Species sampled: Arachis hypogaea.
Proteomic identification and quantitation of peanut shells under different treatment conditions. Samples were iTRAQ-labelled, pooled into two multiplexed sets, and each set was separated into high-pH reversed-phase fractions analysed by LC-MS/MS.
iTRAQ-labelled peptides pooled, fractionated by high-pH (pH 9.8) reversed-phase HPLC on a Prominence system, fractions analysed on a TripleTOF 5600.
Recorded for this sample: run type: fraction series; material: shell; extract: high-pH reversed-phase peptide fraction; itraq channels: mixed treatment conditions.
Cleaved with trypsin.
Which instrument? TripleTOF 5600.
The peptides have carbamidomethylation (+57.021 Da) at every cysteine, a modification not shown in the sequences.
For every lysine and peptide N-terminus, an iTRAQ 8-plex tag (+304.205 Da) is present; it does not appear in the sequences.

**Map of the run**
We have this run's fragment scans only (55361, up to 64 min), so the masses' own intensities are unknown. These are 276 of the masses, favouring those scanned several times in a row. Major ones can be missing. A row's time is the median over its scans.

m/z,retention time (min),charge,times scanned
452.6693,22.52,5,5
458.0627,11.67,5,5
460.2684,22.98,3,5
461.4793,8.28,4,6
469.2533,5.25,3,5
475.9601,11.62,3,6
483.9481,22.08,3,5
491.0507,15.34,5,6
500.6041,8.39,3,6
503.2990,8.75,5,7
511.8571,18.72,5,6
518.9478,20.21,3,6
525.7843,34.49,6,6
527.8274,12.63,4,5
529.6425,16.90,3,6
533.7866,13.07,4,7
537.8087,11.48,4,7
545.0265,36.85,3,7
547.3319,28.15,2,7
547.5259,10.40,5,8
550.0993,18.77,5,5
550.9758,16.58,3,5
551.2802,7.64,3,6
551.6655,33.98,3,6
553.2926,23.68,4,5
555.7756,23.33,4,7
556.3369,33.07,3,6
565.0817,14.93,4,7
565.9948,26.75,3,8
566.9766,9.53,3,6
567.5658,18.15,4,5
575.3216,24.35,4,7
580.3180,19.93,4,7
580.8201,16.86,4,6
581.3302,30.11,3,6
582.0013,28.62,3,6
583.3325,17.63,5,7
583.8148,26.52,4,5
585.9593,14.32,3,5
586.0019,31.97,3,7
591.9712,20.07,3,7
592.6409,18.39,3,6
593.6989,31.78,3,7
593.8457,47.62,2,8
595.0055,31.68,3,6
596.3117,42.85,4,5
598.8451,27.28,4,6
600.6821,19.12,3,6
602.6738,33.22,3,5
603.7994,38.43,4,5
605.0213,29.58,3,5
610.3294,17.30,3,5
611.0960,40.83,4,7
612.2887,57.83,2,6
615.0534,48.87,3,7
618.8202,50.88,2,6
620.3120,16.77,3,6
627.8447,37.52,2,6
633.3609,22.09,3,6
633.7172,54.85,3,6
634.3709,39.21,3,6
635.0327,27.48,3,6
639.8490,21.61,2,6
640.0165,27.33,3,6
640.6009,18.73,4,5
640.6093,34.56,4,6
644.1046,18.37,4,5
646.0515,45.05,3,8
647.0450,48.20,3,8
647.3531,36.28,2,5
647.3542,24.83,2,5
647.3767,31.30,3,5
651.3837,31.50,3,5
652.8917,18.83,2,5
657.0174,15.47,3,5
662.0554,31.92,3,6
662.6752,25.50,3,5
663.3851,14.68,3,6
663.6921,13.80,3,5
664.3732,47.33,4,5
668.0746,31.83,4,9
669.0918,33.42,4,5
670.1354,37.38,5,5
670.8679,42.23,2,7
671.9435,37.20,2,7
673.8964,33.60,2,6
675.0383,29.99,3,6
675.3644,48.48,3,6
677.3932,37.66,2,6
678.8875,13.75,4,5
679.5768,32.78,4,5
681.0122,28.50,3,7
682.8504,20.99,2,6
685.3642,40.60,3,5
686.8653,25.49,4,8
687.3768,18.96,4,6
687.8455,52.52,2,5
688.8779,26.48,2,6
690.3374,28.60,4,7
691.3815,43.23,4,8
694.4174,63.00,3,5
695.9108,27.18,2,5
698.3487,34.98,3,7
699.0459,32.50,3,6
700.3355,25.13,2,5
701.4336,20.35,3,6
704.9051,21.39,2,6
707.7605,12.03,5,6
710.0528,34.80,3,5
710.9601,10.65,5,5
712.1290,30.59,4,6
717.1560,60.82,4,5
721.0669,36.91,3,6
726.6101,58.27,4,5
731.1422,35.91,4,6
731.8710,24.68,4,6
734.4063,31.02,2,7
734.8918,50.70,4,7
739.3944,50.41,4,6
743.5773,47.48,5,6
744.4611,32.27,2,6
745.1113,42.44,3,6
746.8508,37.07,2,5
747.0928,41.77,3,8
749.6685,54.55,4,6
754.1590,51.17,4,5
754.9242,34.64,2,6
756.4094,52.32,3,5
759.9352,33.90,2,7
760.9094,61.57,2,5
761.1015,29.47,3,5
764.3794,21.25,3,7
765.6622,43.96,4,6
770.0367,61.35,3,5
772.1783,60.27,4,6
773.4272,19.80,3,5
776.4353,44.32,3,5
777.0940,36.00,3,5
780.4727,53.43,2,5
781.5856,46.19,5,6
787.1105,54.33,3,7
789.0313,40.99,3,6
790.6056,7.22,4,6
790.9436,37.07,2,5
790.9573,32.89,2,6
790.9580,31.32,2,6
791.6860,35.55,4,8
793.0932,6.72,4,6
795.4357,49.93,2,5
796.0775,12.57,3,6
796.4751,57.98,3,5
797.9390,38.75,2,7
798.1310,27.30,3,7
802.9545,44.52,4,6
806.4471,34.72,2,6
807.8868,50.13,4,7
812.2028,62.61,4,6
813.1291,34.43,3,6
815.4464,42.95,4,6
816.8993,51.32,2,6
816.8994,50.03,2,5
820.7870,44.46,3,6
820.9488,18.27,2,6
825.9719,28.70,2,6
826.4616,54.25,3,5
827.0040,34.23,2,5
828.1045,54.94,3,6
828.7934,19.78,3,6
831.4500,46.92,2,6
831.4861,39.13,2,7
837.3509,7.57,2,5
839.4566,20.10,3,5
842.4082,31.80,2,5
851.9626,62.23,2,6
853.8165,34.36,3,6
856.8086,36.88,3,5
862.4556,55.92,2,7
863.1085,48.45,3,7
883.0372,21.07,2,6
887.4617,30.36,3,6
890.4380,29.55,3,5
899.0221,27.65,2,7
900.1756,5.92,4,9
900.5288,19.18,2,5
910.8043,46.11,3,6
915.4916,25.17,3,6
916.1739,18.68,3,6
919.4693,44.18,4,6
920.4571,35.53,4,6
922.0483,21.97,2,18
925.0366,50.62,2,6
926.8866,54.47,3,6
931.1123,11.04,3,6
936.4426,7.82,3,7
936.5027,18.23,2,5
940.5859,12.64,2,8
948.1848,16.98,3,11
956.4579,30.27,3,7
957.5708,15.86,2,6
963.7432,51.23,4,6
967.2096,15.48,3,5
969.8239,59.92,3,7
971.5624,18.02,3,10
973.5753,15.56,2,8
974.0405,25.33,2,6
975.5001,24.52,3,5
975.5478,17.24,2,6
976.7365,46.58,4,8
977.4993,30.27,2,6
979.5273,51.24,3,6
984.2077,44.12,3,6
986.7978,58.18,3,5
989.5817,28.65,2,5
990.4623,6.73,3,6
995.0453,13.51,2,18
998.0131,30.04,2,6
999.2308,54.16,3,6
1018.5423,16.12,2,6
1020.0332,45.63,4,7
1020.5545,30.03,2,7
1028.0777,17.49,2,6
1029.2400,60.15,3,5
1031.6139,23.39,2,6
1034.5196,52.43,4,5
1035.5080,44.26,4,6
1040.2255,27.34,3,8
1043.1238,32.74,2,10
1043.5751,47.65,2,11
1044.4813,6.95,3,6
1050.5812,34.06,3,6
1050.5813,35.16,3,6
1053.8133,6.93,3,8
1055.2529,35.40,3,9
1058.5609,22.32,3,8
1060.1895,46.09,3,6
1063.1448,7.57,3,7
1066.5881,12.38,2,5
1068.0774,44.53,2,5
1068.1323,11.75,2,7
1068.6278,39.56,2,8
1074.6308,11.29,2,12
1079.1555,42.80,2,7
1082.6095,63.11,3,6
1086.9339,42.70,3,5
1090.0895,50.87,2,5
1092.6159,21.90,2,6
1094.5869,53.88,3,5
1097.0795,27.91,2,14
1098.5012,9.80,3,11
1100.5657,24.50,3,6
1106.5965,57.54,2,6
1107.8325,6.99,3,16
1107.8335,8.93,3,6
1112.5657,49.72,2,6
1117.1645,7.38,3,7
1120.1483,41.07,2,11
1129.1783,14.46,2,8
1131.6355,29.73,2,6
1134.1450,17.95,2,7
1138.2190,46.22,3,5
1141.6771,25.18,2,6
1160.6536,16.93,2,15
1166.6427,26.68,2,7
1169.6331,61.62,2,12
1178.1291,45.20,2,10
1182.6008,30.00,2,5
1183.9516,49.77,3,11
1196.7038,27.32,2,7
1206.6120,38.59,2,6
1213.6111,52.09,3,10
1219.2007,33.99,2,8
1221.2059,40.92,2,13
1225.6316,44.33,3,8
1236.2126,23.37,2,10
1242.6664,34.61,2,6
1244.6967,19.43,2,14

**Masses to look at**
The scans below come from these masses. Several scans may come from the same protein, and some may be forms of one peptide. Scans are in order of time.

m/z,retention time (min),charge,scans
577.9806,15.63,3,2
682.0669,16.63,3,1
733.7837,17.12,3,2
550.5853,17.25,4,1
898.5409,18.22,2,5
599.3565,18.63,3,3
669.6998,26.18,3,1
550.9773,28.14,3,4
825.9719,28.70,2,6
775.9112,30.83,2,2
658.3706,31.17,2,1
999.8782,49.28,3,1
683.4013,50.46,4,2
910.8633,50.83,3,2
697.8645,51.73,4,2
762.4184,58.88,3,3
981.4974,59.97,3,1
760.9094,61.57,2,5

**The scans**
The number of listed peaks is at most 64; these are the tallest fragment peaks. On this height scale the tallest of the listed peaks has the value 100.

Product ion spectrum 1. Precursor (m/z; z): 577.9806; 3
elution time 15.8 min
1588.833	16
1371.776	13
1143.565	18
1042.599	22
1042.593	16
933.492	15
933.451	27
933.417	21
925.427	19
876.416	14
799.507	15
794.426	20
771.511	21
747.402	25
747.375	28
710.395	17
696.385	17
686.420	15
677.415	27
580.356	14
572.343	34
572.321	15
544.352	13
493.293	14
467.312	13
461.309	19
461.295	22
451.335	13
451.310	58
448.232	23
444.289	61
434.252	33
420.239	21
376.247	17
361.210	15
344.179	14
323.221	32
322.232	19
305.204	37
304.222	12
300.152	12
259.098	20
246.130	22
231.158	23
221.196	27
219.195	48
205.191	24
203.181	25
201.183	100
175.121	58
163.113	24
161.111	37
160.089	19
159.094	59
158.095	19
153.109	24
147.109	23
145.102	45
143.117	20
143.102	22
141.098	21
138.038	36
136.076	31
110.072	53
Interpretation: RQPLGEGLESWR (99%)
Source protein: Protein argonaute (Ahy_A05g022602, A0A445D151)
Assignments:
1588.833	16 ?
1371.776	13 b10
1143.565	18 y10
1042.599	22 ?
1042.593	16 b7
933.492	15 ?
933.451	27 y8
933.417	21 ?
925.427	19 ?
876.416	14 y7
799.507	15 b4
794.426	20 ?
771.511	21 a4
747.402	25 ?
747.375	28 y6
710.395	17 ?
696.385	17 ?
686.420	15 b3
677.415	27 ?
580.356	14 ?
572.343	34 b2-NH3
572.321	15 p-NH3+++
544.352	13 ?
493.293	14 b6++
467.312	13 ?
461.309	19 b1
461.295	22 ?
451.335	13 ?
451.310	58 ?
448.232	23 y3
444.289	61 ?
434.252	33 ?
420.239	21 ?
376.247	17 ?
361.210	15 ?
344.179	14 ?
323.221	32 ?
322.232	19 ?
305.204	37 ?
304.222	12 ?
300.152	12 int(LGE)
259.098	20 ?
246.130	22 ?
231.158	23 b1++
221.196	27 ?
219.195	48 ?
205.191	24 ?
203.181	25 ?
201.183	100 ?
175.121	58 y1
163.113	24 ?
161.111	37 ?
160.089	19 ?
159.094	59 Imm-W
158.095	19 y1-NH3
153.109	24 ?
147.109	23 ?
145.102	45 ?
143.117	20 ?
143.102	22 ?
141.098	21 ?
138.038	36 ?
136.076	31 ?
110.072	53 ?

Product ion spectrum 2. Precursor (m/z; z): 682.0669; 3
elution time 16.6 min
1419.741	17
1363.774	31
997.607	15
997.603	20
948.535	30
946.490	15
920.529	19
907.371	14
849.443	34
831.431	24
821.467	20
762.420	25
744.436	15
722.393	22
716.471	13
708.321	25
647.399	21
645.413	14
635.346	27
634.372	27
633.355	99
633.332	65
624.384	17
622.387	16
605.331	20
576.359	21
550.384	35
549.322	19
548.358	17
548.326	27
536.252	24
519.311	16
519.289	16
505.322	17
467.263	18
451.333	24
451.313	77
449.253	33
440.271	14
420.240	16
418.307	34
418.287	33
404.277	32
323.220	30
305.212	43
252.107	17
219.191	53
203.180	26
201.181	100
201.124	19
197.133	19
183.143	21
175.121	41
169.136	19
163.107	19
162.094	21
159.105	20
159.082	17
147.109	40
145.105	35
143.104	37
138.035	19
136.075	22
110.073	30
Interpretation: LSAADSVVPVNHVK (99%)
Source protein: G3BP-like protein (Ahy_A03g010828, A0A445DNN3)
Assignments:
1419.741	17 ?
1363.774	31 ?
997.607	15 y6
997.603	20 ?
948.535	30 b7
946.490	15 ?
920.529	19 a7
907.371	14 ?
849.443	34 b6
831.431	24 b6-H2O
821.467	20 ?
762.420	25 b5
744.436	15 ?
722.393	22 ?
716.471	13 ?
708.321	25 ?
647.399	21 b4
645.413	14 ?
635.346	27 ?
634.372	27 ?
633.355	99 ?
633.332	65 ?
624.384	17 ?
622.387	16 ?
605.331	20 ?
576.359	21 b3
550.384	35 y2
549.322	19 ?
548.358	17 a3
548.326	27 ?
536.252	24 ?
519.311	16 ?
519.289	16 ?
505.322	17 b2
467.263	18 ?
451.333	24 ?
451.313	77 y1
449.253	33 ?
440.271	14 ?
420.240	16 ?
418.307	34 ?
418.287	33 b1
404.277	32 ?
323.220	30 ?
305.212	43 cleaved tag
252.107	17 ?
219.191	53 ?
203.180	26 ?
201.181	100 ?
201.124	19 ?
197.133	19 ?
183.143	21 ?
175.121	41 ?
169.136	19 ?
163.107	19 ?
162.094	21 ?
159.105	20 ?
159.082	17 ?
147.109	40 ?
145.105	35 ?
143.104	37 ?
138.035	19 ?
136.075	22 ?
110.073	30 Imm-H

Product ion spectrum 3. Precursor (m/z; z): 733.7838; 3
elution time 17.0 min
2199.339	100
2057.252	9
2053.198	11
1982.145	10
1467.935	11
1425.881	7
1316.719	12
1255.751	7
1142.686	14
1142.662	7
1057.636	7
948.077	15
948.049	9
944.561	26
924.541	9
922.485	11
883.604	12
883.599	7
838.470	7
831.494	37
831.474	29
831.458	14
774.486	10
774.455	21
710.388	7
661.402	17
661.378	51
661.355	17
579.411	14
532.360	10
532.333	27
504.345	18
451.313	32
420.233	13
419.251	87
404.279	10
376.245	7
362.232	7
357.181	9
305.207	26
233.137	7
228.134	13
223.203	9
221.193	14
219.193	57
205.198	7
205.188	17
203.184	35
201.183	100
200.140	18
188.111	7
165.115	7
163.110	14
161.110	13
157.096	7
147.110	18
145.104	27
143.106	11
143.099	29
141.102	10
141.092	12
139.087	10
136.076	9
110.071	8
Interpretation: NIEIGIIGSDKK (99%)
Source protein: Proteasome alpha-type subunits domain-containing protein (Ahy_A07g036828, A0A445CH21)
Assignments:
2199.339	100 ?
2057.252	9 ?
2053.198	11 ?
1982.145	10 ?
1467.935	11 ?
1425.881	7 y8
1316.719	12 b10
1255.751	7 ?
1142.686	14 y5
1142.662	7 ?
1057.636	7 b7
948.077	15 ?
948.049	9 ?
944.561	26 b6
924.541	9 ?
922.485	11 ?
883.604	12 y2
883.599	7 ?
838.470	7 ?
831.494	37 ?
831.474	29 b5
831.458	14 ?
774.486	10 ?
774.455	21 b4
710.388	7 ?
661.402	17 ?
661.378	51 b3
661.355	17 ?
579.411	14 ?
532.360	10 ?
532.333	27 b2
504.345	18 a2
451.313	32 y1
420.233	13 ?
419.251	87 b1
404.279	10 ?
376.245	7 ?
362.232	7 ?
357.181	9 ?
305.207	26 cleaved tag
233.137	7 ?
228.134	13 ?
223.203	9 ?
221.193	14 ?
219.193	57 ?
205.198	7 ?
205.188	17 ?
203.184	35 ?
201.183	100 ?
200.140	18 ?
188.111	7 ?
165.115	7 ?
163.110	14 ?
161.110	13 ?
157.096	7 ?
147.110	18 ?
145.104	27 ?
143.106	11 ?
143.099	29 ?
141.102	10 ?
141.092	12 ?
139.087	10 ?
136.076	9 ?
110.071	8 ?

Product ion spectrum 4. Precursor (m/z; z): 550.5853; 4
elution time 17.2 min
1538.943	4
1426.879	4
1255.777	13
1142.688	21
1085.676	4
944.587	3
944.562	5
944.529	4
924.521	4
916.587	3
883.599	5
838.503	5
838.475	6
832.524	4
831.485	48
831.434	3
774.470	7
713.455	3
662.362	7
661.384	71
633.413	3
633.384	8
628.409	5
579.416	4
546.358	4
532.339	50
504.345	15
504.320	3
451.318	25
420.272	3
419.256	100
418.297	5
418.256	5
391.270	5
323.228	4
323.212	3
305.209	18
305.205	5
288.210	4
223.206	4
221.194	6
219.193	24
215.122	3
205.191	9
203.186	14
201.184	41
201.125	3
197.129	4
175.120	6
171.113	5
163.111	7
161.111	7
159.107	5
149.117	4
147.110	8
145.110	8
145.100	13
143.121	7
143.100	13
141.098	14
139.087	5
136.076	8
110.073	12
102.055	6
Same neutral mass as scan 3, at another charge and at about the same time. The peaks in common include scan 3's b1, b2, b3, b4, b5, b6, y1 and y5.
Interpretation: NIEIGIIGSDKK (99%)
Source protein: Proteasome alpha-type subunits domain-containing protein (Ahy_A07g036828, A0A445CH21)
Assignments:
1538.943	4 y9
1426.879	4 ?
1255.777	13 y6
1142.688	21 y5
1085.676	4 y4
944.587	3 ?
944.562	5 b6
944.529	4 ?
924.521	4 ?
916.587	3 ?
883.599	5 ?
838.503	5 ?
838.475	6 ?
832.524	4 ?
831.485	48 b5
831.434	3 ?
774.470	7 b4
713.455	3 y8++
662.362	7 ?
661.384	71 b3
633.413	3 ?
633.384	8 a3
628.409	5 ?
579.416	4 ?
546.358	4 ?
532.339	50 b2
504.345	15 a2
504.320	3 ?
451.318	25 y1
420.272	3 ?
419.256	100 b1
418.297	5 ?
418.256	5 ?
391.270	5 ?
323.228	4 ?
323.212	3 ?
305.209	18 ?
305.205	5 ?
288.210	4 ?
223.206	4 ?
221.194	6 ?
219.193	24 ?
215.122	3 ?
205.191	9 ?
203.186	14 ?
201.184	41 ?
201.125	3 ?
197.129	4 ?
175.120	6 ?
171.113	5 int(IG)
163.111	7 ?
161.111	7 ?
159.107	5 ?
149.117	4 ?
147.110	8 ?
145.110	8 ?
145.100	13 ?
143.121	7 ?
143.100	13 ?
141.098	14 ?
139.087	5 ?
136.076	8 ?
110.073	12 ?
102.055	6 Imm-E

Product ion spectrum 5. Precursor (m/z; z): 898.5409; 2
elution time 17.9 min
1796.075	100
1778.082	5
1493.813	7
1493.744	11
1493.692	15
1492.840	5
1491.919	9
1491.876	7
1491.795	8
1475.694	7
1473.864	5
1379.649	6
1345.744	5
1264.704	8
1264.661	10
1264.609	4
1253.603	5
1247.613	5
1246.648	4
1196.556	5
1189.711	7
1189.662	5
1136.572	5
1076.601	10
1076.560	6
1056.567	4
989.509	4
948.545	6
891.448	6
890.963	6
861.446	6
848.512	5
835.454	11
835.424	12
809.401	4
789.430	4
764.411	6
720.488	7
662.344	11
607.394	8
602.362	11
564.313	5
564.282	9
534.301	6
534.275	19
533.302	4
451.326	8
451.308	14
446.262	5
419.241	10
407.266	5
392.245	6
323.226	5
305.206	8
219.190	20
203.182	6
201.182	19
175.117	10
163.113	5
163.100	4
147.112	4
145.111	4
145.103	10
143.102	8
Interpretation: SGDVTALQIGVK (90%)
Source protein: peptidylprolyl isomerase (Ahy_A04g019837, A0A445DGQ0)
Assignments:
1796.075	100 p
1778.082	5 ?
1493.813	7 ?
1493.744	11 ?
1493.692	15 ?
1492.840	5 ?
1491.919	9 ?
1491.876	7 ?
1491.795	8 ?
1475.694	7 ?
1473.864	5 ?
1379.649	6 ?
1345.744	5 b11
1264.704	8 ?
1264.661	10 ?
1264.609	4 ?
1253.603	5 ?
1247.613	5 ?
1246.648	4 ?
1196.556	5 ?
1189.711	7 ?
1189.662	5 b9
1136.572	5 ?
1076.601	10 b8
1076.560	6 ?
1056.567	4 ?
989.509	4 ?
948.545	6 b7
891.448	6 ?
890.963	6 ?
861.446	6 ?
848.512	5 ?
835.454	11 b6
835.424	12 ?
809.401	4 ?
789.430	4 ?
764.411	6 b5
720.488	7 y4
662.344	11 ?
607.394	8 ?
602.362	11 ?
564.313	5 ?
564.282	9 b3
534.301	6 ?
534.275	19 ?
533.302	4 ?
451.326	8 y1
451.308	14 ?
446.262	5 ?
419.241	10 ?
407.266	5 ?
392.245	6 b1
323.226	5 ?
305.206	8 ?
219.190	20 ?
203.182	6 ?
201.182	19 ?
175.117	10 ?
163.113	5 ?
163.100	4 ?
147.112	4 ?
145.111	4 ?
145.103	10 ?
143.102	8 ?

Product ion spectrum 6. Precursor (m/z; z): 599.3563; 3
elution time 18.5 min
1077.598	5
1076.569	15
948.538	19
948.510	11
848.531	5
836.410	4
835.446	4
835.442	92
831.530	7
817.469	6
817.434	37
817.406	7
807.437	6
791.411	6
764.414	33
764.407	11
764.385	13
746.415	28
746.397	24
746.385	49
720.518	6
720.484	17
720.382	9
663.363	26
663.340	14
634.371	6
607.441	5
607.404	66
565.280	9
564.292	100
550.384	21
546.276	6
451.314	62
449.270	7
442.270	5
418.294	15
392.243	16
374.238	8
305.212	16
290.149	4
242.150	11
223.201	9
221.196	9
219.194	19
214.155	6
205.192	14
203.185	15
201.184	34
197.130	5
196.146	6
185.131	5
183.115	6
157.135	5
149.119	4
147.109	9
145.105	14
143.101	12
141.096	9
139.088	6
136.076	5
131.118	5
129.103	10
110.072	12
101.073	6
Same neutral mass as scan 5, in a different charge state. Recurring here: that scan's b1, b3, b5, b6, b7, y1 and y4.
Interpretation: SGDVTALQIGVK (99%)
Source protein: peptidylprolyl isomerase (Ahy_A04g019837, A0A445DGQ0)
Assignments:
1077.598	5 ?
1076.569	15 b8
948.538	19 b7
948.510	11 ?
848.531	5 ?
836.410	4 ?
835.446	4 b6
835.442	92 ?
831.530	7 y5-NH3
817.469	6 ?
817.434	37 b6-H2O
817.406	7 ?
807.437	6 ?
791.411	6 ?
764.414	33 ?
764.407	11 b5
764.385	13 ?
746.415	28 ?
746.397	24 b5-H2O
746.385	49 ?
720.518	6 ?
720.484	17 y4
720.382	9 ?
663.363	26 b4
663.340	14 ?
634.371	6 ?
607.441	5 ?
607.404	66 y3
565.280	9 ?
564.292	100 b3
550.384	21 y2
546.276	6 b3-H2O
451.314	62 y1
449.270	7 b2
442.270	5 ?
418.294	15 ?
392.243	16 b1
374.238	8 ?
305.212	16 cleaved tag
290.149	4 ?
242.150	11 int(LQ)
223.201	9 ?
221.196	9 ?
219.194	19 ?
214.155	6 int(LQ-CO)
205.192	14 ?
203.185	15 ?
201.184	34 ?
197.130	5 ?
196.146	6 ?
185.131	5 ?
183.115	6 ?
157.135	5 ?
149.119	4 ?
147.109	9 ?
145.105	14 ?
143.101	12 ?
141.096	9 ?
139.088	6 ?
136.076	5 ?
131.118	5 ?
129.103	10 ?
110.072	12 ?
101.073	6 ?

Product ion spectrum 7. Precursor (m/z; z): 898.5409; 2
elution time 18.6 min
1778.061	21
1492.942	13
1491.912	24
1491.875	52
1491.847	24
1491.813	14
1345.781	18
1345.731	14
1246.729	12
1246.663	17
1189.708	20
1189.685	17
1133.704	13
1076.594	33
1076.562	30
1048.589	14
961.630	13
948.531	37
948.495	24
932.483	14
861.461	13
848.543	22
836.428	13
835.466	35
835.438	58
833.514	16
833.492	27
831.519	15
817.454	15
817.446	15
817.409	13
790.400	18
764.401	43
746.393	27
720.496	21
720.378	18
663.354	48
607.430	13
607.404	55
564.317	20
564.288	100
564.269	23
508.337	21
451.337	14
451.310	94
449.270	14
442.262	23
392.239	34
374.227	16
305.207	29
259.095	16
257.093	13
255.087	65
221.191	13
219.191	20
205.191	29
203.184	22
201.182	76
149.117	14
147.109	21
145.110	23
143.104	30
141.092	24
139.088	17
Same precursor as scan 5. The peaks in common include that scan's b1, b3, b5, b6, b7, b8, b9 and y4.
Interpretation: SGDVTALQIGVK (99%)
Source protein: peptidylprolyl isomerase (Ahy_A04g019837, A0A445DGQ0)
Assignments:
1778.061	21 ?
1492.942	13 ?
1491.912	24 ?
1491.875	52 ?
1491.847	24 ?
1491.813	14 ?
1345.781	18 b11
1345.731	14 ?
1246.729	12 ?
1246.663	17 b10
1189.708	20 ?
1189.685	17 b9
1133.704	13 y8
1076.594	33 b8
1076.562	30 ?
1048.589	14 a8
961.630	13 y6
948.531	37 b7
948.495	24 ?
932.483	14 ?
861.461	13 ?
848.543	22 y5
836.428	13 ?
835.466	35 ?
835.438	58 b6
833.514	16 ?
833.492	27 ?
831.519	15 y5-NH3
817.454	15 ?
817.446	15 b6-H2O
817.409	13 ?
790.400	18 ?
764.401	43 b5
746.393	27 b5-H2O
720.496	21 y4
720.378	18 ?
663.354	48 b4
607.430	13 ?
607.404	55 y3
564.317	20 ?
564.288	100 b3
564.269	23 ?
508.337	21 ?
451.337	14 ?
451.310	94 y1
449.270	14 b2
442.262	23 ?
392.239	34 b1
374.227	16 ?
305.207	29 cleaved tag
259.095	16 ?
257.093	13 ?
255.087	65 ?
221.191	13 ?
219.191	20 ?
205.191	29 ?
203.184	22 ?
201.182	76 ?
149.117	14 ?
147.109	21 ?
145.110	23 ?
143.104	30 ?
141.092	24 ?
139.088	17 ?

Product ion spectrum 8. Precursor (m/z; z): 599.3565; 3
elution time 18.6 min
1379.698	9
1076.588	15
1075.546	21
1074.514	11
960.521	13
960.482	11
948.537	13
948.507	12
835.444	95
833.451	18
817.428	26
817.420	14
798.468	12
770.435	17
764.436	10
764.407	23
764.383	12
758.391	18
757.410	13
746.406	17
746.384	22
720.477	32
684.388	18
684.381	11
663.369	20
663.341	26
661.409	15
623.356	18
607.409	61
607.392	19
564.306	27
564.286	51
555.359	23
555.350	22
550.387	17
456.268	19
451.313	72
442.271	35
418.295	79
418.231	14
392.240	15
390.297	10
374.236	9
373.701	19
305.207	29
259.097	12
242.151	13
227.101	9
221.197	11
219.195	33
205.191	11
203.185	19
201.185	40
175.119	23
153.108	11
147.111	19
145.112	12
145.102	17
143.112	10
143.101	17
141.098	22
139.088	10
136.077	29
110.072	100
The same precursor as scan 6 and at about the same time. Recurring here: scan 6's b4, b5, b6, b7, b8, y1, y2 and y3.
Interpretation: SGDVTALQIGVK (99%)
Source protein: peptidylprolyl isomerase (Ahy_A04g019837, A0A445DGQ0)
Assignments:
1379.698	9 ?
1076.588	15 b8
1075.546	21 ?
1074.514	11 ?
960.521	13 ?
960.482	11 ?
948.537	13 b7
948.507	12 ?
835.444	95 b6
833.451	18 ?
817.428	26 b6-H2O
817.420	14 ?
798.468	12 ?
770.435	17 ?
764.436	10 ?
764.407	23 b5
764.383	12 ?
758.391	18 ?
757.410	13 ?
746.406	17 b5-H2O
746.384	22 ?
720.477	32 ?
684.388	18 ?
684.381	11 ?
663.369	20 b4
663.341	26 ?
661.409	15 ?
623.356	18 ?
607.409	61 y3
607.392	19 ?
564.306	27 ?
564.286	51 b3
555.359	23 ?
555.350	22 ?
550.387	17 y2
456.268	19 ?
451.313	72 y1
442.271	35 ?
418.295	79 ?
418.231	14 ?
392.240	15 b1
390.297	10 ?
374.236	9 ?
373.701	19 ?
305.207	29 ?
259.097	12 ?
242.151	13 ?
227.101	9 ?
221.197	11 ?
219.195	33 ?
205.191	11 ?
203.185	19 ?
201.185	40 ?
175.119	23 ?
153.108	11 ?
147.111	19 ?
145.112	12 ?
145.102	17 ?
143.112	10 ?
143.101	17 ?
141.098	22 ?
139.088	10 ?
136.077	29 ?
110.072	100 ?

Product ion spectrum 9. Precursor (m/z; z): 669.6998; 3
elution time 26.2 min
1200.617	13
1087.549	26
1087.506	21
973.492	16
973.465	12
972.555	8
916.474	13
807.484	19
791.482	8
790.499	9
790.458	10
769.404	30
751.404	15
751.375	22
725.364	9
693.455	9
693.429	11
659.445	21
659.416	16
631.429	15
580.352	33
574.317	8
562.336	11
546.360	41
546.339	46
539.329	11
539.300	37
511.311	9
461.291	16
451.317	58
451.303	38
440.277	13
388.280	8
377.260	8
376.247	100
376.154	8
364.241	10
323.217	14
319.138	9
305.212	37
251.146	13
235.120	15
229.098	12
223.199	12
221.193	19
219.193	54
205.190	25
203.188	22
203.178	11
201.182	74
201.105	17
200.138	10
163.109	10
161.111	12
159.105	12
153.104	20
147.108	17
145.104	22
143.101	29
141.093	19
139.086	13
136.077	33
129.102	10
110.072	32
Interpretation: AYETFGNINIEK (99%)
Source protein: Glutathione S-transferase (Ahy_A07g036946, A0A445CHF7)
Assignments:
1200.617	13 b8
1087.549	26 b7
1087.506	21 ?
973.492	16 b6
973.465	12 ?
972.555	8 ?
916.474	13 b5
807.484	19 y4
791.482	8 ?
790.499	9 ?
790.458	10 y4-NH3
769.404	30 b4
751.404	15 b4-H2O
751.375	22 ?
725.364	9 ?
693.455	9 y3
693.429	11 ?
659.445	21 ?
659.416	16 ?
631.429	15 ?
580.352	33 y2
574.317	8 ?
562.336	11 ?
546.360	41 ?
546.339	46 ?
539.329	11 ?
539.300	37 ?
511.311	9 a2
461.291	16 ?
451.317	58 y1
451.303	38 ?
440.277	13 ?
388.280	8 ?
377.260	8 ?
376.247	100 b1
376.154	8 ?
364.241	10 ?
323.217	14 ?
319.138	9 int(FGN)
305.212	37 cleaved tag
251.146	13 ?
235.120	15 ?
229.098	12 ?
223.199	12 ?
221.193	19 ?
219.193	54 ?
205.190	25 ?
203.188	22 ?
203.178	11 ?
201.182	74 ?
201.105	17 ?
200.138	10 ?
163.109	10 ?
161.111	12 ?
159.105	12 ?
153.104	20 ?
147.108	17 ?
145.104	22 ?
143.101	29 ?
141.093	19 ?
139.086	13 ?
136.077	33 Imm-Y
129.102	10 ?
110.072	32 ?

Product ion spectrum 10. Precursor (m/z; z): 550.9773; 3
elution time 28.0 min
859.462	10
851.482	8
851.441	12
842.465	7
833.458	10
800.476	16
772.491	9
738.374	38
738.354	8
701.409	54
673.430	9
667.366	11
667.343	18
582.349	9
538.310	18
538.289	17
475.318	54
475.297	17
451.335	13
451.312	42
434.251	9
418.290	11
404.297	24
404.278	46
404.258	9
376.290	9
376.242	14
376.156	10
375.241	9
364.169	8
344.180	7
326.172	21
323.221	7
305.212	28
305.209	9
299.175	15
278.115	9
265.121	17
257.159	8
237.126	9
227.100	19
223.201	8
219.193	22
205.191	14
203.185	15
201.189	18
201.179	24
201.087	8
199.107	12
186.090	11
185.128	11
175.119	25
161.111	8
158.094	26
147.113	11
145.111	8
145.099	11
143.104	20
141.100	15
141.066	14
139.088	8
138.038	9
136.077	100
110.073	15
Interpretation: VAPEVIAEYTVR (99%)
Source protein: Fructose-bisphosphate aldolase (Ahy_B06g083092, A0A444YP93)
Assignments:
859.462	10 ?
851.482	8 ?
851.441	12 ?
842.465	7 ?
833.458	10 y7-H2O
800.476	16 b5
772.491	9 ?
738.374	38 y6
738.354	8 ?
701.409	54 b4
673.430	9 ?
667.366	11 ?
667.343	18 y5
582.349	9 ?
538.310	18 ?
538.289	17 y4
475.318	54 b2
475.297	17 ?
451.335	13 ?
451.312	42 ?
434.251	9 ?
418.290	11 ?
404.297	24 ?
404.278	46 b1
404.258	9 ?
376.290	9 a1
376.242	14 ?
376.156	10 ?
375.241	9 y3
364.169	8 ?
344.180	7 ?
326.172	21 int(PEV)
323.221	7 ?
305.212	28 cleaved tag
305.209	9 ?
299.175	15 ?
278.115	9 ?
265.121	17 ?
257.159	8 y2-NH3
237.126	9 ?
227.100	19 ?
223.201	8 ?
219.193	22 ?
205.191	14 ?
203.185	15 ?
201.189	18 ?
201.179	24 ?
201.087	8 ?
199.107	12 ?
186.090	11 ?
185.128	11 ?
175.119	25 y1
161.111	8 ?
158.094	26 y1-NH3
147.113	11 ?
145.111	8 ?
145.099	11 ?
143.104	20 ?
141.100	15 ?
141.066	14 ?
139.088	8 ?
138.038	9 ?
136.077	100 Imm-Y
110.073	15 ?

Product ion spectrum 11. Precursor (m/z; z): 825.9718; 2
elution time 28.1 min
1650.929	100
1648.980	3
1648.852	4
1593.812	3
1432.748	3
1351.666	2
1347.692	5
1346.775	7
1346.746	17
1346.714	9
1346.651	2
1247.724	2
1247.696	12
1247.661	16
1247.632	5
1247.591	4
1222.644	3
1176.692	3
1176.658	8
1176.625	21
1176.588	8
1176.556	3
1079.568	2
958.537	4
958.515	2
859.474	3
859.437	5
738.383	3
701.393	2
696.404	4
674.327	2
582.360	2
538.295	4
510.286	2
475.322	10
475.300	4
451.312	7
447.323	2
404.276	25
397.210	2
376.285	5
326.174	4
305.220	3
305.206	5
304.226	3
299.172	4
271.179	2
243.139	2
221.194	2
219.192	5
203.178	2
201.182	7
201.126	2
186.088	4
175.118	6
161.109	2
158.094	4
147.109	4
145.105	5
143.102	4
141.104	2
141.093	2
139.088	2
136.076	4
Same neutral mass as scan 10, at another charge and at about the same time. Shared peaks include scan 10's b1, b2, y1, y4 and y6.
Interpretation: VAPEVIAEYTVR (99%)
Source protein: Fructose-bisphosphate aldolase (Ahy_B06g083092, A0A444YP93)
Assignments:
1650.929	100 p
1648.980	3 ?
1648.852	4 ?
1593.812	3 ?
1432.748	3 ?
1351.666	2 ?
1347.692	5 ?
1346.775	7 ?
1346.746	17 ?
1346.714	9 ?
1346.651	2 ?
1247.724	2 ?
1247.696	12 ?
1247.661	16 y11
1247.632	5 ?
1247.591	4 ?
1222.644	3 ?
1176.692	3 ?
1176.658	8 ?
1176.625	21 y10
1176.588	8 ?
1176.556	3 ?
1079.568	2 y9
958.537	4 ?
958.515	2 ?
859.474	3 ?
859.437	5 ?
738.383	3 y6
701.393	2 ?
696.404	4 ?
674.327	2 ?
582.360	2 ?
538.295	4 y4
510.286	2 ?
475.322	10 b2
475.300	4 ?
451.312	7 ?
447.323	2 a2
404.276	25 b1
397.210	2 int(APEV)
376.285	5 a1
326.174	4 ?
305.220	3 ?
305.206	5 ?
304.226	3 ?
299.172	4 ?
271.179	2 ?
243.139	2 ?
221.194	2 ?
219.192	5 ?
203.178	2 ?
201.182	7 ?
201.126	2 ?
186.088	4 ?
175.118	6 y1
161.109	2 ?
158.094	4 y1-NH3
147.109	4 ?
145.105	5 ?
143.102	4 ?
141.104	2 ?
141.093	2 ?
139.088	2 ?
136.076	4 Imm-Y

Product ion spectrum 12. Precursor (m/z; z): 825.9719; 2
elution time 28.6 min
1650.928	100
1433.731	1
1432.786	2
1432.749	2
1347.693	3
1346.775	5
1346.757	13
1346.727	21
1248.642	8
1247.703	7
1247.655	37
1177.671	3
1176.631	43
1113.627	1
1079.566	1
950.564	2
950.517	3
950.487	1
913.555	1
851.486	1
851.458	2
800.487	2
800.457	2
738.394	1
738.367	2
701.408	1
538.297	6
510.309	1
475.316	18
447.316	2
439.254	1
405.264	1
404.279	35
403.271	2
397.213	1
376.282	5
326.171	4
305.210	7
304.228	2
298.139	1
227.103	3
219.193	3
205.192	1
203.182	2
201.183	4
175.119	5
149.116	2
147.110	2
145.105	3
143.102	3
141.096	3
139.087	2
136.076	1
The same precursor as scan 11. Recurring here: that scan's b1, b2, y1, y4, y6, y9, y10 and y11.
Interpretation: VAPEVIAEYTVR (99%)
Source protein: Fructose-bisphosphate aldolase (Ahy_B06g083092, A0A444YP93)
Assignments:
1650.928	100 p
1433.731	1 ?
1432.786	2 ?
1432.749	2 ?
1347.693	3 ?
1346.775	5 ?
1346.757	13 ?
1346.727	21 ?
1248.642	8 ?
1247.703	7 ?
1247.655	37 y11
1177.671	3 ?
1176.631	43 y10
1113.627	1 b8
1079.566	1 y9
950.564	2 ?
950.517	3 y8
950.487	1 ?
913.555	1 b6
851.486	1 ?
851.458	2 y7
800.487	2 b5
800.457	2 ?
738.394	1 ?
738.367	2 y6
701.408	1 b4
538.297	6 y4
510.309	1 ?
475.316	18 b2
447.316	2 a2
439.254	1 int(PEVI)
405.264	1 ?
404.279	35 b1
403.271	2 ?
397.213	1 ?
376.282	5 a1
326.171	4 int(PEV)
305.210	7 cleaved tag
304.228	2 ?
298.139	1 int(APE)
227.103	3 int(PE)
219.193	3 ?
205.192	1 ?
203.182	2 ?
201.183	4 ?
175.119	5 y1
149.116	2 ?
147.110	2 ?
145.105	3 ?
143.102	3 ?
141.096	3 ?
139.087	2 ?
136.076	1 Imm-Y

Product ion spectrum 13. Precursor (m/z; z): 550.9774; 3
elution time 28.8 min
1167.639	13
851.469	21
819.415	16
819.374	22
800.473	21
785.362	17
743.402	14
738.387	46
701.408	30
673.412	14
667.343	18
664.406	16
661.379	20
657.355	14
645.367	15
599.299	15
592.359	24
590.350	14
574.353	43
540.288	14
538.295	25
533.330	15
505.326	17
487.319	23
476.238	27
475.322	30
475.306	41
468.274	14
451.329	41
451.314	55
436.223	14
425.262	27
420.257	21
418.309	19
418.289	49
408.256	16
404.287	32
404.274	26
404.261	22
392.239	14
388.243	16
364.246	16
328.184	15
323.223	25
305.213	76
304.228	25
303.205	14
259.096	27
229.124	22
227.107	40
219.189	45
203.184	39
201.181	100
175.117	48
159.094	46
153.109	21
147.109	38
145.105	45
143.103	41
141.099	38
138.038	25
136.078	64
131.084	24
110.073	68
The same precursor as scan 10. The peaks in common include scan 10's b1, b2, b4, b5, y1, y4, y5 and y6.
Interpretation: VAPEVIAEYTVR (99%)
Source protein: Fructose-bisphosphate aldolase (Ahy_B06g083092, A0A444YP93)
Assignments:
1167.639	13 ?
851.469	21 y7
819.415	16 ?
819.374	22 ?
800.473	21 b5
785.362	17 ?
743.402	14 ?
738.387	46 y6
701.408	30 b4
673.412	14 ?
667.343	18 y5
664.406	16 ?
661.379	20 ?
657.355	14 ?
645.367	15 ?
599.299	15 ?
592.359	24 ?
590.350	14 ?
574.353	43 ?
540.288	14 y9++
538.295	25 y4
533.330	15 ?
505.326	17 ?
487.319	23 ?
476.238	27 ?
475.322	30 b2
475.306	41 ?
468.274	14 ?
451.329	41 ?
451.314	55 ?
436.223	14 ?
425.262	27 ?
420.257	21 ?
418.309	19 ?
418.289	49 ?
408.256	16 ?
404.287	32 b1
404.274	26 ?
404.261	22 ?
392.239	14 ?
388.243	16 ?
364.246	16 ?
328.184	15 ?
323.223	25 ?
305.213	76 cleaved tag
304.228	25 ?
303.205	14 ?
259.096	27 ?
229.124	22 ?
227.107	40 ?
219.189	45 ?
203.184	39 ?
201.181	100 ?
175.117	48 y1
159.094	46 ?
153.109	21 ?
147.109	38 ?
145.105	45 ?
143.103	41 ?
141.099	38 ?
138.038	25 ?
136.078	64 Imm-Y
131.084	24 ?
110.073	68 ?

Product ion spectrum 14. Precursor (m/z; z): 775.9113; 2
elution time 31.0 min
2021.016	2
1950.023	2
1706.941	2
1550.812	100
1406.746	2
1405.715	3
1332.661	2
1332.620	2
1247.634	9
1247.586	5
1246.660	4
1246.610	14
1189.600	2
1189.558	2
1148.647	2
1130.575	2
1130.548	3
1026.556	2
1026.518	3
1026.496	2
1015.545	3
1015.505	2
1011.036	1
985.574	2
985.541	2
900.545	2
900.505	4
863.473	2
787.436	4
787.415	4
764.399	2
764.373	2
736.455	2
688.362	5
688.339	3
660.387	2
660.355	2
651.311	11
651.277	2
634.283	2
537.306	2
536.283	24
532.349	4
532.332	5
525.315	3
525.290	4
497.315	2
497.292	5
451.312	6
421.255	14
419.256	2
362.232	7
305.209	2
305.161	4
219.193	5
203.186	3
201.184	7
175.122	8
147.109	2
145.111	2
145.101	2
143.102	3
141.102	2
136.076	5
Interpretation: GYYVLN[+0.9840]DVFR (99%)
Source protein: G3BP-like protein (Ahy_A03g010828, A0A445DNN3)
Assignments:
2021.016	2 ?
1950.023	2 ?
1706.941	2 ?
1550.812	100 p
1406.746	2 ?
1405.715	3 ?
1332.661	2 ?
1332.620	2 ?
1247.634	9 ?
1247.586	5 ?
1246.660	4 ?
1246.610	14 ?
1189.600	2 y9
1189.558	2 ?
1148.647	2 ?
1130.575	2 b7
1130.548	3 ?
1026.556	2 ?
1026.518	3 y8
1026.496	2 ?
1015.545	3 b6
1015.505	2 ?
1011.036	1 ?
985.574	2 ?
985.541	2 ?
900.545	2 ?
900.505	4 b5
863.473	2 y7
787.436	4 b4
787.415	4 ?
764.399	2 y6
764.373	2 ?
736.455	2 ?
688.362	5 b3
688.339	3 ?
660.387	2 ?
660.355	2 a3
651.311	11 y5
651.277	2 ?
634.283	2 y5-NH3
537.306	2 ?
536.283	24 y4
532.349	4 ?
532.332	5 ?
525.315	3 ?
525.290	4 b2
497.315	2 ?
497.292	5 ?
451.312	6 ?
421.255	14 y3
419.256	2 ?
362.232	7 b1
305.209	2 ?
305.161	4 y2-NH3
219.193	5 ?
203.186	3 ?
201.184	7 ?
175.122	8 y1
147.109	2 ?
145.111	2 ?
145.101	2 ?
143.102	3 ?
141.102	2 ?
136.076	5 Imm-Y

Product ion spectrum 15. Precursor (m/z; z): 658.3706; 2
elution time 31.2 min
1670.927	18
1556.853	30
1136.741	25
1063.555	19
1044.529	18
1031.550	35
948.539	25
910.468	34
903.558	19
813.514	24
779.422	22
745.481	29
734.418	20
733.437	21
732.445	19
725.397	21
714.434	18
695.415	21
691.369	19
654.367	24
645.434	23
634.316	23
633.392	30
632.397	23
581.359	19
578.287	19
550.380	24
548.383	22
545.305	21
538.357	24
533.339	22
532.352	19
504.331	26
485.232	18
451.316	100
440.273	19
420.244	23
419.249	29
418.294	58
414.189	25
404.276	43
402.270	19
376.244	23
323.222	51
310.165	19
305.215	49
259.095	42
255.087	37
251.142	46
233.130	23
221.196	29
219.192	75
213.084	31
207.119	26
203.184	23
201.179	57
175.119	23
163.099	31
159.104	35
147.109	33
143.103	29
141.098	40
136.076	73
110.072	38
Interpretation: unassigned

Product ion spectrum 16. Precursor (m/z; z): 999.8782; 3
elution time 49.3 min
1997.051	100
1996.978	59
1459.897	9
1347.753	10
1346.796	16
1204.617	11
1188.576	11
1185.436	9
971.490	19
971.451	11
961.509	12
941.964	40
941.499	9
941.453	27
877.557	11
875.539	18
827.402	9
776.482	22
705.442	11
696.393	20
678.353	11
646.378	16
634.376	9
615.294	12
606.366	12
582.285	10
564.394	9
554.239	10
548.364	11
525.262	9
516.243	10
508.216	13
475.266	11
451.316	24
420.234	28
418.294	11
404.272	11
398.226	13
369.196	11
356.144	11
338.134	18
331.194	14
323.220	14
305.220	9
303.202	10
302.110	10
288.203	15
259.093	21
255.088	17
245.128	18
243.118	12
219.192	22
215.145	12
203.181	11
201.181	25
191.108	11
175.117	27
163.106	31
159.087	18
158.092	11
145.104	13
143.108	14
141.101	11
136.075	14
Interpretation: no reliable match

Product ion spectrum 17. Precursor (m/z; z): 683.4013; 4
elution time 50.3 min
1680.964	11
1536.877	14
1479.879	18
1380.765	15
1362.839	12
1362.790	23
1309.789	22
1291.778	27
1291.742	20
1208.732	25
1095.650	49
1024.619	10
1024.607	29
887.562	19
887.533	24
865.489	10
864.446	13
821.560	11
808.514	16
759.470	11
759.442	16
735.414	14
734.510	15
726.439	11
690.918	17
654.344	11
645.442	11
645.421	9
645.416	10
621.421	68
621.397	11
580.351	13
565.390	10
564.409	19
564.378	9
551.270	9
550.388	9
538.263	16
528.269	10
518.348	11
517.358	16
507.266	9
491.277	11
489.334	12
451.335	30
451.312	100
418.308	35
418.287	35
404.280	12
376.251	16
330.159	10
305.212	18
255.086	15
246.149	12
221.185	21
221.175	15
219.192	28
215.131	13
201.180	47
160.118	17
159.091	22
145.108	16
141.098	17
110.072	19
Interpretation: LVQIEHALTAVGSGQTSLGIK (99%)
Source protein: Proteasome alpha-type subunits domain-containing protein (Ahy_A07g036828, A0A445CH21)
Assignments:
1680.964	11 b14
1536.877	14 b12
1479.879	18 b11
1380.765	15 ?
1362.839	12 ?
1362.790	23 b10-H2O
1309.789	22 b9
1291.778	27 b9-H2O
1291.742	20 ?
1208.732	25 b8
1095.650	49 b7
1024.619	10 ?
1024.607	29 b6
887.562	19 b5
887.533	24 ?
865.489	10 ?
864.446	13 ?
821.560	11 ?
808.514	16 ?
759.470	11 ?
759.442	16 ?
735.414	14 ?
734.510	15 y4
726.439	11 ?
690.918	17 b10++
654.344	11 ?
645.442	11 ?
645.421	9 b3
645.416	10 ?
621.421	68 y3
621.397	11 ?
580.351	13 ?
565.390	10 ?
564.409	19 y2
564.378	9 ?
551.270	9 ?
550.388	9 ?
538.263	16 ?
528.269	10 ?
518.348	11 ?
517.358	16 b2
507.266	9 ?
491.277	11 ?
489.334	12 ?
451.335	30 ?
451.312	100 y1
418.308	35 ?
418.287	35 ?
404.280	12 ?
376.251	16 ?
330.159	10 ?
305.212	18 cleaved tag
255.086	15 ?
246.149	12 ?
221.185	21 ?
221.175	15 ?
219.192	28 ?
215.131	13 ?
201.180	47 ?
160.118	17 ?
159.091	22 ?
145.108	16 ?
141.098	17 ?
110.072	19 Imm-H

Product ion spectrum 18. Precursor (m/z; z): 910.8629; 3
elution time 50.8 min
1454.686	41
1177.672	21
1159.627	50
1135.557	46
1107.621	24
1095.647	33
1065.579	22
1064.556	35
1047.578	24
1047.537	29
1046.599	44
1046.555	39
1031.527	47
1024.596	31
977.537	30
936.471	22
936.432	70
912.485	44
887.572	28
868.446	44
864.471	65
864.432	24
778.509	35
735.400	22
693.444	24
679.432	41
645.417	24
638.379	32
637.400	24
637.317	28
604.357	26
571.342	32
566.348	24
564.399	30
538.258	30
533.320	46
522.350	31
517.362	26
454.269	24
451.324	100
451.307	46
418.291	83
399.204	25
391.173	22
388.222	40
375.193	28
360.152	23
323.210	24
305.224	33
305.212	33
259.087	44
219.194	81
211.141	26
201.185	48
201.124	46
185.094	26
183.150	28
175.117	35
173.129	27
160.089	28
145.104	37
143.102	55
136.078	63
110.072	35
The same neutral mass as scan 17, at another charge and at about the same time. Recurring here: scan 17's b2, b3, b6, b7 and y2.
Interpretation: LVQIEHALTAVGSGQTSLGIK (90%)
Source protein: Proteasome alpha-type subunits domain-containing protein (Ahy_A07g036828, A0A445CH21)
Assignments:
1454.686	41 ?
1177.672	21 y9-NH3
1159.627	50 ?
1135.557	46 ?
1107.621	24 y19++
1095.647	33 b7
1065.579	22 ?
1064.556	35 ?
1047.578	24 ?
1047.537	29 ?
1046.599	44 b18-H2O++
1046.555	39 ?
1031.527	47 ?
1024.596	31 b6
977.537	30 ?
936.471	22 ?
936.432	70 ?
912.485	44 ?
887.572	28 ?
868.446	44 ?
864.471	65 ?
864.432	24 ?
778.509	35 ?
735.400	22 ?
693.444	24 ?
679.432	41 ?
645.417	24 b3
638.379	32 ?
637.400	24 ?
637.317	28 ?
604.357	26 ?
571.342	32 ?
566.348	24 ?
564.399	30 y2
538.258	30 ?
533.320	46 ?
522.350	31 ?
517.362	26 b2
454.269	24 ?
451.324	100 y1
451.307	46 ?
418.291	83 b1
399.204	25 ?
391.173	22 ?
388.222	40 ?
375.193	28 ?
360.152	23 ?
323.210	24 ?
305.224	33 ?
305.212	33 cleaved tag
259.087	44 ?
219.194	81 ?
211.141	26 ?
201.185	48 ?
201.124	46 ?
185.094	26 ?
183.150	28 ?
175.117	35 ?
173.129	27 ?
160.089	28 ?
145.104	37 ?
143.102	55 ?
136.078	63 ?
110.072	35 Imm-H

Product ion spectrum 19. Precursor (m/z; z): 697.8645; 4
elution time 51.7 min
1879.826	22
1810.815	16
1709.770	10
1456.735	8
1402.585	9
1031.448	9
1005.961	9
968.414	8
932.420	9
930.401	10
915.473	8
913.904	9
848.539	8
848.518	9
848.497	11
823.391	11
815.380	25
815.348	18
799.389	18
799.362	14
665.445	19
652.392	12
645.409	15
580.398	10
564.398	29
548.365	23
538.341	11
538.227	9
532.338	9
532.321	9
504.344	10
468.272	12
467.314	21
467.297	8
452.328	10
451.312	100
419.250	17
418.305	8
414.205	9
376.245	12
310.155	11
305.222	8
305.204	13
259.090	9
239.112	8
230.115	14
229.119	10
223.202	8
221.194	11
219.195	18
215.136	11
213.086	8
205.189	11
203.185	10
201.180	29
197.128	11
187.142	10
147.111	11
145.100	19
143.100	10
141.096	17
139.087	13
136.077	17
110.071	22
Interpretation: YTDDM[+15.9949]ELDDAVHTAILTLK (90%)
Source protein: Proteasome alpha-type subunits domain-containing protein (Ahy_A07g036828, A0A445CH21)
Assignments:
1879.826	22 b14-H2O
1810.815	16 ?
1709.770	10 ?
1456.735	8 ?
1402.585	9 ?
1031.448	9 ?
1005.961	9 b15++
968.414	8 ?
932.420	9 ?
930.401	10 ?
915.473	8 ?
913.904	9 b13++
848.539	8 ?
848.518	9 ?
848.497	11 y13-H2O++
823.391	11 ?
815.380	25 ?
815.348	18 ?
799.389	18 ?
799.362	14 ?
665.445	19 y3
652.392	12 ?
645.409	15 ?
580.398	10 ?
564.398	29 y2
548.365	23 ?
538.341	11 ?
538.227	9 ?
532.338	9 ?
532.321	9 ?
504.344	10 ?
468.272	12 b1
467.314	21 ?
467.297	8 ?
452.328	10 ?
451.312	100 y1
419.250	17 ?
418.305	8 ?
414.205	9 ?
376.245	12 ?
310.155	11 ?
305.222	8 ?
305.204	13 ?
259.090	9 ?
239.112	8 ?
230.115	14 ?
229.119	10 ?
223.202	8 ?
221.194	11 ?
219.195	18 ?
215.136	11 ?
213.086	8 ?
205.189	11 ?
203.185	10 ?
201.180	29 ?
197.128	11 ?
187.142	10 ?
147.111	11 ?
145.100	19 ?
143.100	10 ?
141.096	17 ?
139.087	13 ?
136.077	17 Imm-Y
110.071	22 Imm-H

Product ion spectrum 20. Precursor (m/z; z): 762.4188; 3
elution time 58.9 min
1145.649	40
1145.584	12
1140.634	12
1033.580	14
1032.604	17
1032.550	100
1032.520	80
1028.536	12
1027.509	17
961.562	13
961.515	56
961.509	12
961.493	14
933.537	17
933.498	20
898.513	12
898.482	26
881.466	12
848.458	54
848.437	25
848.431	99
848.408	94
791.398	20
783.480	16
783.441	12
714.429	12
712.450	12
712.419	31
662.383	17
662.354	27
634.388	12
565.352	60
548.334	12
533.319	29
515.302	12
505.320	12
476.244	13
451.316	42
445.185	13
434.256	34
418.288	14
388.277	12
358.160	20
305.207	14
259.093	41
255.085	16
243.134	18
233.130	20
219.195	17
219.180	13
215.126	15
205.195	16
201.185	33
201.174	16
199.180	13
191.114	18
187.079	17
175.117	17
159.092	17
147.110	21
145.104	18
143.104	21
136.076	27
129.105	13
Interpretation: EVEEGLALLEDAFNK (99%)
Source protein: glutathione transferase (Ahy_B03g062664, A0A444ZUW5)
Assignments:
1145.649	40 b8
1145.584	12 ?
1140.634	12 y7
1033.580	14 ?
1032.604	17 ?
1032.550	100 b7
1032.520	80 ?
1028.536	12 ?
1027.509	17 ?
961.562	13 ?
961.515	56 b6
961.509	12 ?
961.493	14 ?
933.537	17 ?
933.498	20 ?
898.513	12 ?
898.482	26 y5
881.466	12 y5-NH3
848.458	54 ?
848.437	25 ?
848.431	99 b5
848.408	94 ?
791.398	20 b4
783.480	16 y4
783.441	12 ?
714.429	12 ?
712.450	12 ?
712.419	31 y3
662.383	17 ?
662.354	27 b3
634.388	12 ?
565.352	60 y2
548.334	12 y2-NH3
533.319	29 b2
515.302	12 ?
505.320	12 a2
476.244	13 ?
451.316	42 y1
445.185	13 ?
434.256	34 b1
418.288	14 ?
388.277	12 ?
358.160	20 int(VEE)
305.207	14 ?
259.093	41 ?
255.085	16 ?
243.134	18 ?
233.130	20 ?
219.195	17 ?
219.180	13 ?
215.126	15 ?
205.195	16 ?
201.185	33 ?
201.174	16 ?
199.180	13 ?
191.114	18 ?
187.079	17 ?
175.117	17 ?
159.092	17 ?
147.110	21 ?
145.104	18 ?
143.104	21 ?
136.076	27 ?
129.105	13 ?

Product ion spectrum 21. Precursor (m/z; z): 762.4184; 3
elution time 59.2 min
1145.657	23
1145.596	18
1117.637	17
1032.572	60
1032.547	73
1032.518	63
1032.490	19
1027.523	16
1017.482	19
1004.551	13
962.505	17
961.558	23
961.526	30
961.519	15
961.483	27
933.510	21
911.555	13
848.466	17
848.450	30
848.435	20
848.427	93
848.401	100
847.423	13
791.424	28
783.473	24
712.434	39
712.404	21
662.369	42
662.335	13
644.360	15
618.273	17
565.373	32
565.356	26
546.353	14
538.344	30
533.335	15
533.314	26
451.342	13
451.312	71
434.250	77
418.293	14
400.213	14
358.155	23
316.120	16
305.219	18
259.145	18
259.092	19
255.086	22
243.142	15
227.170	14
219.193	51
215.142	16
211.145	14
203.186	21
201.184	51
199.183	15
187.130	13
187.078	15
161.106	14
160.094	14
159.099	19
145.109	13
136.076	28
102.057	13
The same precursor as scan 20 and at about the same time. Shared peaks include scan 20's b5, b6, b7, b8, y1, y2, y3 and y4.
Interpretation: EVEEGLALLEDAFNK (99%)
Source protein: glutathione transferase (Ahy_B03g062664, A0A444ZUW5)
Assignments:
1145.657	23 b8
1145.596	18 ?
1117.637	17 a8
1032.572	60 ?
1032.547	73 b7
1032.518	63 ?
1032.490	19 ?
1027.523	16 y6
1017.482	19 ?
1004.551	13 a7
962.505	17 ?
961.558	23 ?
961.526	30 ?
961.519	15 b6
961.483	27 ?
933.510	21 a6
911.555	13 ?
848.466	17 ?
848.450	30 ?
848.435	20 ?
848.427	93 b5
848.401	100 ?
847.423	13 ?
791.424	28 b4
783.473	24 y4
712.434	39 y3
712.404	21 ?
662.369	42 b3
662.335	13 ?
644.360	15 b3-H2O
618.273	17 ?
565.373	32 ?
565.356	26 y2
546.353	14 ?
538.344	30 ?
533.335	15 ?
533.314	26 b2
451.342	13 ?
451.312	71 y1
434.250	77 b1
418.293	14 ?
400.213	14 ?
358.155	23 ?
316.120	16 ?
305.219	18 ?
259.145	18 ?
259.092	19 ?
255.086	22 ?
243.142	15 ?
227.170	14 ?
219.193	51 ?
215.142	16 ?
211.145	14 ?
203.186	21 ?
201.184	51 ?
199.183	15 ?
187.130	13 ?
187.078	15 ?
161.106	14 ?
160.094	14 ?
159.099	19 ?
145.109	13 ?
136.076	28 ?
102.057	13 ?

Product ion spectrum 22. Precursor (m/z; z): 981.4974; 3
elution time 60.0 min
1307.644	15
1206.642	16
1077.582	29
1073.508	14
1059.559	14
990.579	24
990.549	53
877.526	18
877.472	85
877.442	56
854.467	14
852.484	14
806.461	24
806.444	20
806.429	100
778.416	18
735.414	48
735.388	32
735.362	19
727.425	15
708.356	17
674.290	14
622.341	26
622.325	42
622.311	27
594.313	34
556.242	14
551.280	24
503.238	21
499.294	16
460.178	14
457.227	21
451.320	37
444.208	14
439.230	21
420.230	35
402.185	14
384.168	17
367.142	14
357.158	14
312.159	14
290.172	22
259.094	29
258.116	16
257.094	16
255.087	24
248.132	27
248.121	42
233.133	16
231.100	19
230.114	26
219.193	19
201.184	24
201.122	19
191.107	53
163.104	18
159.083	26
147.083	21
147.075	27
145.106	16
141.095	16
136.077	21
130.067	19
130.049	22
Interpretation: DMALAALSETGSSSASLANLVQSWTQ (90%)
Source protein: Glycosyltransferase (DS421_19g635310, A0A6B9V2A3)
Assignments:
1307.644	15 ?
1206.642	16 b9
1077.582	29 b8
1073.508	14 ?
1059.559	14 b8-H2O
990.579	24 ?
990.549	53 b7
877.526	18 ?
877.472	85 b6
877.442	56 ?
854.467	14 ?
852.484	14 ?
806.461	24 ?
806.444	20 b5
806.429	100 ?
778.416	18 ?
735.414	48 b4
735.388	32 ?
735.362	19 ?
727.425	15 ?
708.356	17 ?
674.290	14 ?
622.341	26 ?
622.325	42 ?
622.311	27 b3
594.313	34 a3
556.242	14 ?
551.280	24 b2
503.238	21 ?
499.294	16 ?
460.178	14 ?
457.227	21 ?
451.320	37 ?
444.208	14 ?
439.230	21 ?
420.230	35 b1
402.185	14 ?
384.168	17 ?
367.142	14 ?
357.158	14 ?
312.159	14 ?
290.172	22 ?
259.094	29 ?
258.116	16 ?
257.094	16 ?
255.087	24 ?
248.132	27 ?
248.121	42 y2
233.133	16 ?
231.100	19 y2-NH3
230.114	26 y2-H2O
219.193	19 ?
201.184	24 ?
201.122	19 ?
191.107	53 ?
163.104	18 ?
159.083	26 ?
147.083	21 ?
147.075	27 y1
145.106	16 ?
141.095	16 ?
136.077	21 ?
130.067	19 ?
130.049	22 y1-NH3

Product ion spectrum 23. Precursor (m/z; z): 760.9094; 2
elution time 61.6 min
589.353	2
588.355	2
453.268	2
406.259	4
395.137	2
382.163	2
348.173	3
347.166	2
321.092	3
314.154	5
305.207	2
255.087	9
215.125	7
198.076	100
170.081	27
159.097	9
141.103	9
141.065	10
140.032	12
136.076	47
Interpretation: unknown

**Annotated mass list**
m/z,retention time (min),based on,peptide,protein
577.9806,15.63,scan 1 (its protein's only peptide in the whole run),RQPLGEGLESWR,Protein argonaute (A0A445D151) (rests on one peptide)
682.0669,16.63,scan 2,LSAADSVVPVNHVK,G3BP-like protein (A0A445DNN3)
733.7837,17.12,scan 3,NIEIGIIGSDKK,Proteasome alpha-type subunits domain-containing protein (A0A445CH21)
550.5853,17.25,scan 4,NIEIGIIGSDKK,Proteasome alpha-type subunits domain-containing protein (A0A445CH21)
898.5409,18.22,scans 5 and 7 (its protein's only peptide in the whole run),SGDVTALQIGVK,peptidylprolyl isomerase (A0A445DGQ0) (rests on one peptide)
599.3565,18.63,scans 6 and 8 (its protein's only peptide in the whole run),SGDVTALQIGVK,peptidylprolyl isomerase (A0A445DGQ0) (rests on one peptide)
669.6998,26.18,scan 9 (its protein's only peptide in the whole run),AYETFGNINIEK,Glutathione S-transferase (A0A445CHF7) (rests on one peptide)
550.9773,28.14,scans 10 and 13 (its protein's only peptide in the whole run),VAPEVIAEYTVR,Fructose-bisphosphate aldolase (A0A444YP93) (rests on one peptide)
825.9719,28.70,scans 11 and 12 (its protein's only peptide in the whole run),VAPEVIAEYTVR,Fructose-bisphosphate aldolase (A0A444YP93) (rests on one peptide)
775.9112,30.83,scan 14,GYYVLN[+0.9840]DVFR,G3BP-like protein (A0A445DNN3)
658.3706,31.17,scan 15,no label,-
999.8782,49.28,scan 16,no label,-
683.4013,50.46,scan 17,LVQIEHALTAVGSGQTSLGIK,Proteasome alpha-type subunits domain-containing protein (A0A445CH21)
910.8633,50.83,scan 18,LVQIEHALTAVGSGQTSLGIK,Proteasome alpha-type subunits domain-containing protein (A0A445CH21)
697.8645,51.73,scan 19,YTDDM[+15.9949]ELDDAVHTAILTLK,Proteasome alpha-type subunits domain-containing protein (A0A445CH21)
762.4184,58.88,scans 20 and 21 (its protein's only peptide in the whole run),EVEEGLALLEDAFNK,glutathione transferase (A0A444ZUW5) (rests on one peptide)
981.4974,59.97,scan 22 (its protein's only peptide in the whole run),DMALAALSETGSSSASLANLVQSWTQ,Glycosyltransferase (A0A6B9V2A3) (rests on one peptide)
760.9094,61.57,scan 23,no label,-

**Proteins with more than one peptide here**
- Scans 2 and 14: 2 peptides of G3BP-like protein (Ahy_A03g010828, A0A445DNN3). These scans cover residues 132-141 and 208-221 of its 472 residues.
- Scans 3, 4, 17, 18 and 19: 3 peptides of Proteasome alpha-type subunits domain-containing protein (Ahy_A07g036828, A0A445CH21). These scans cover residues 99-119, 258-276 and 287-298 of its 315 residues.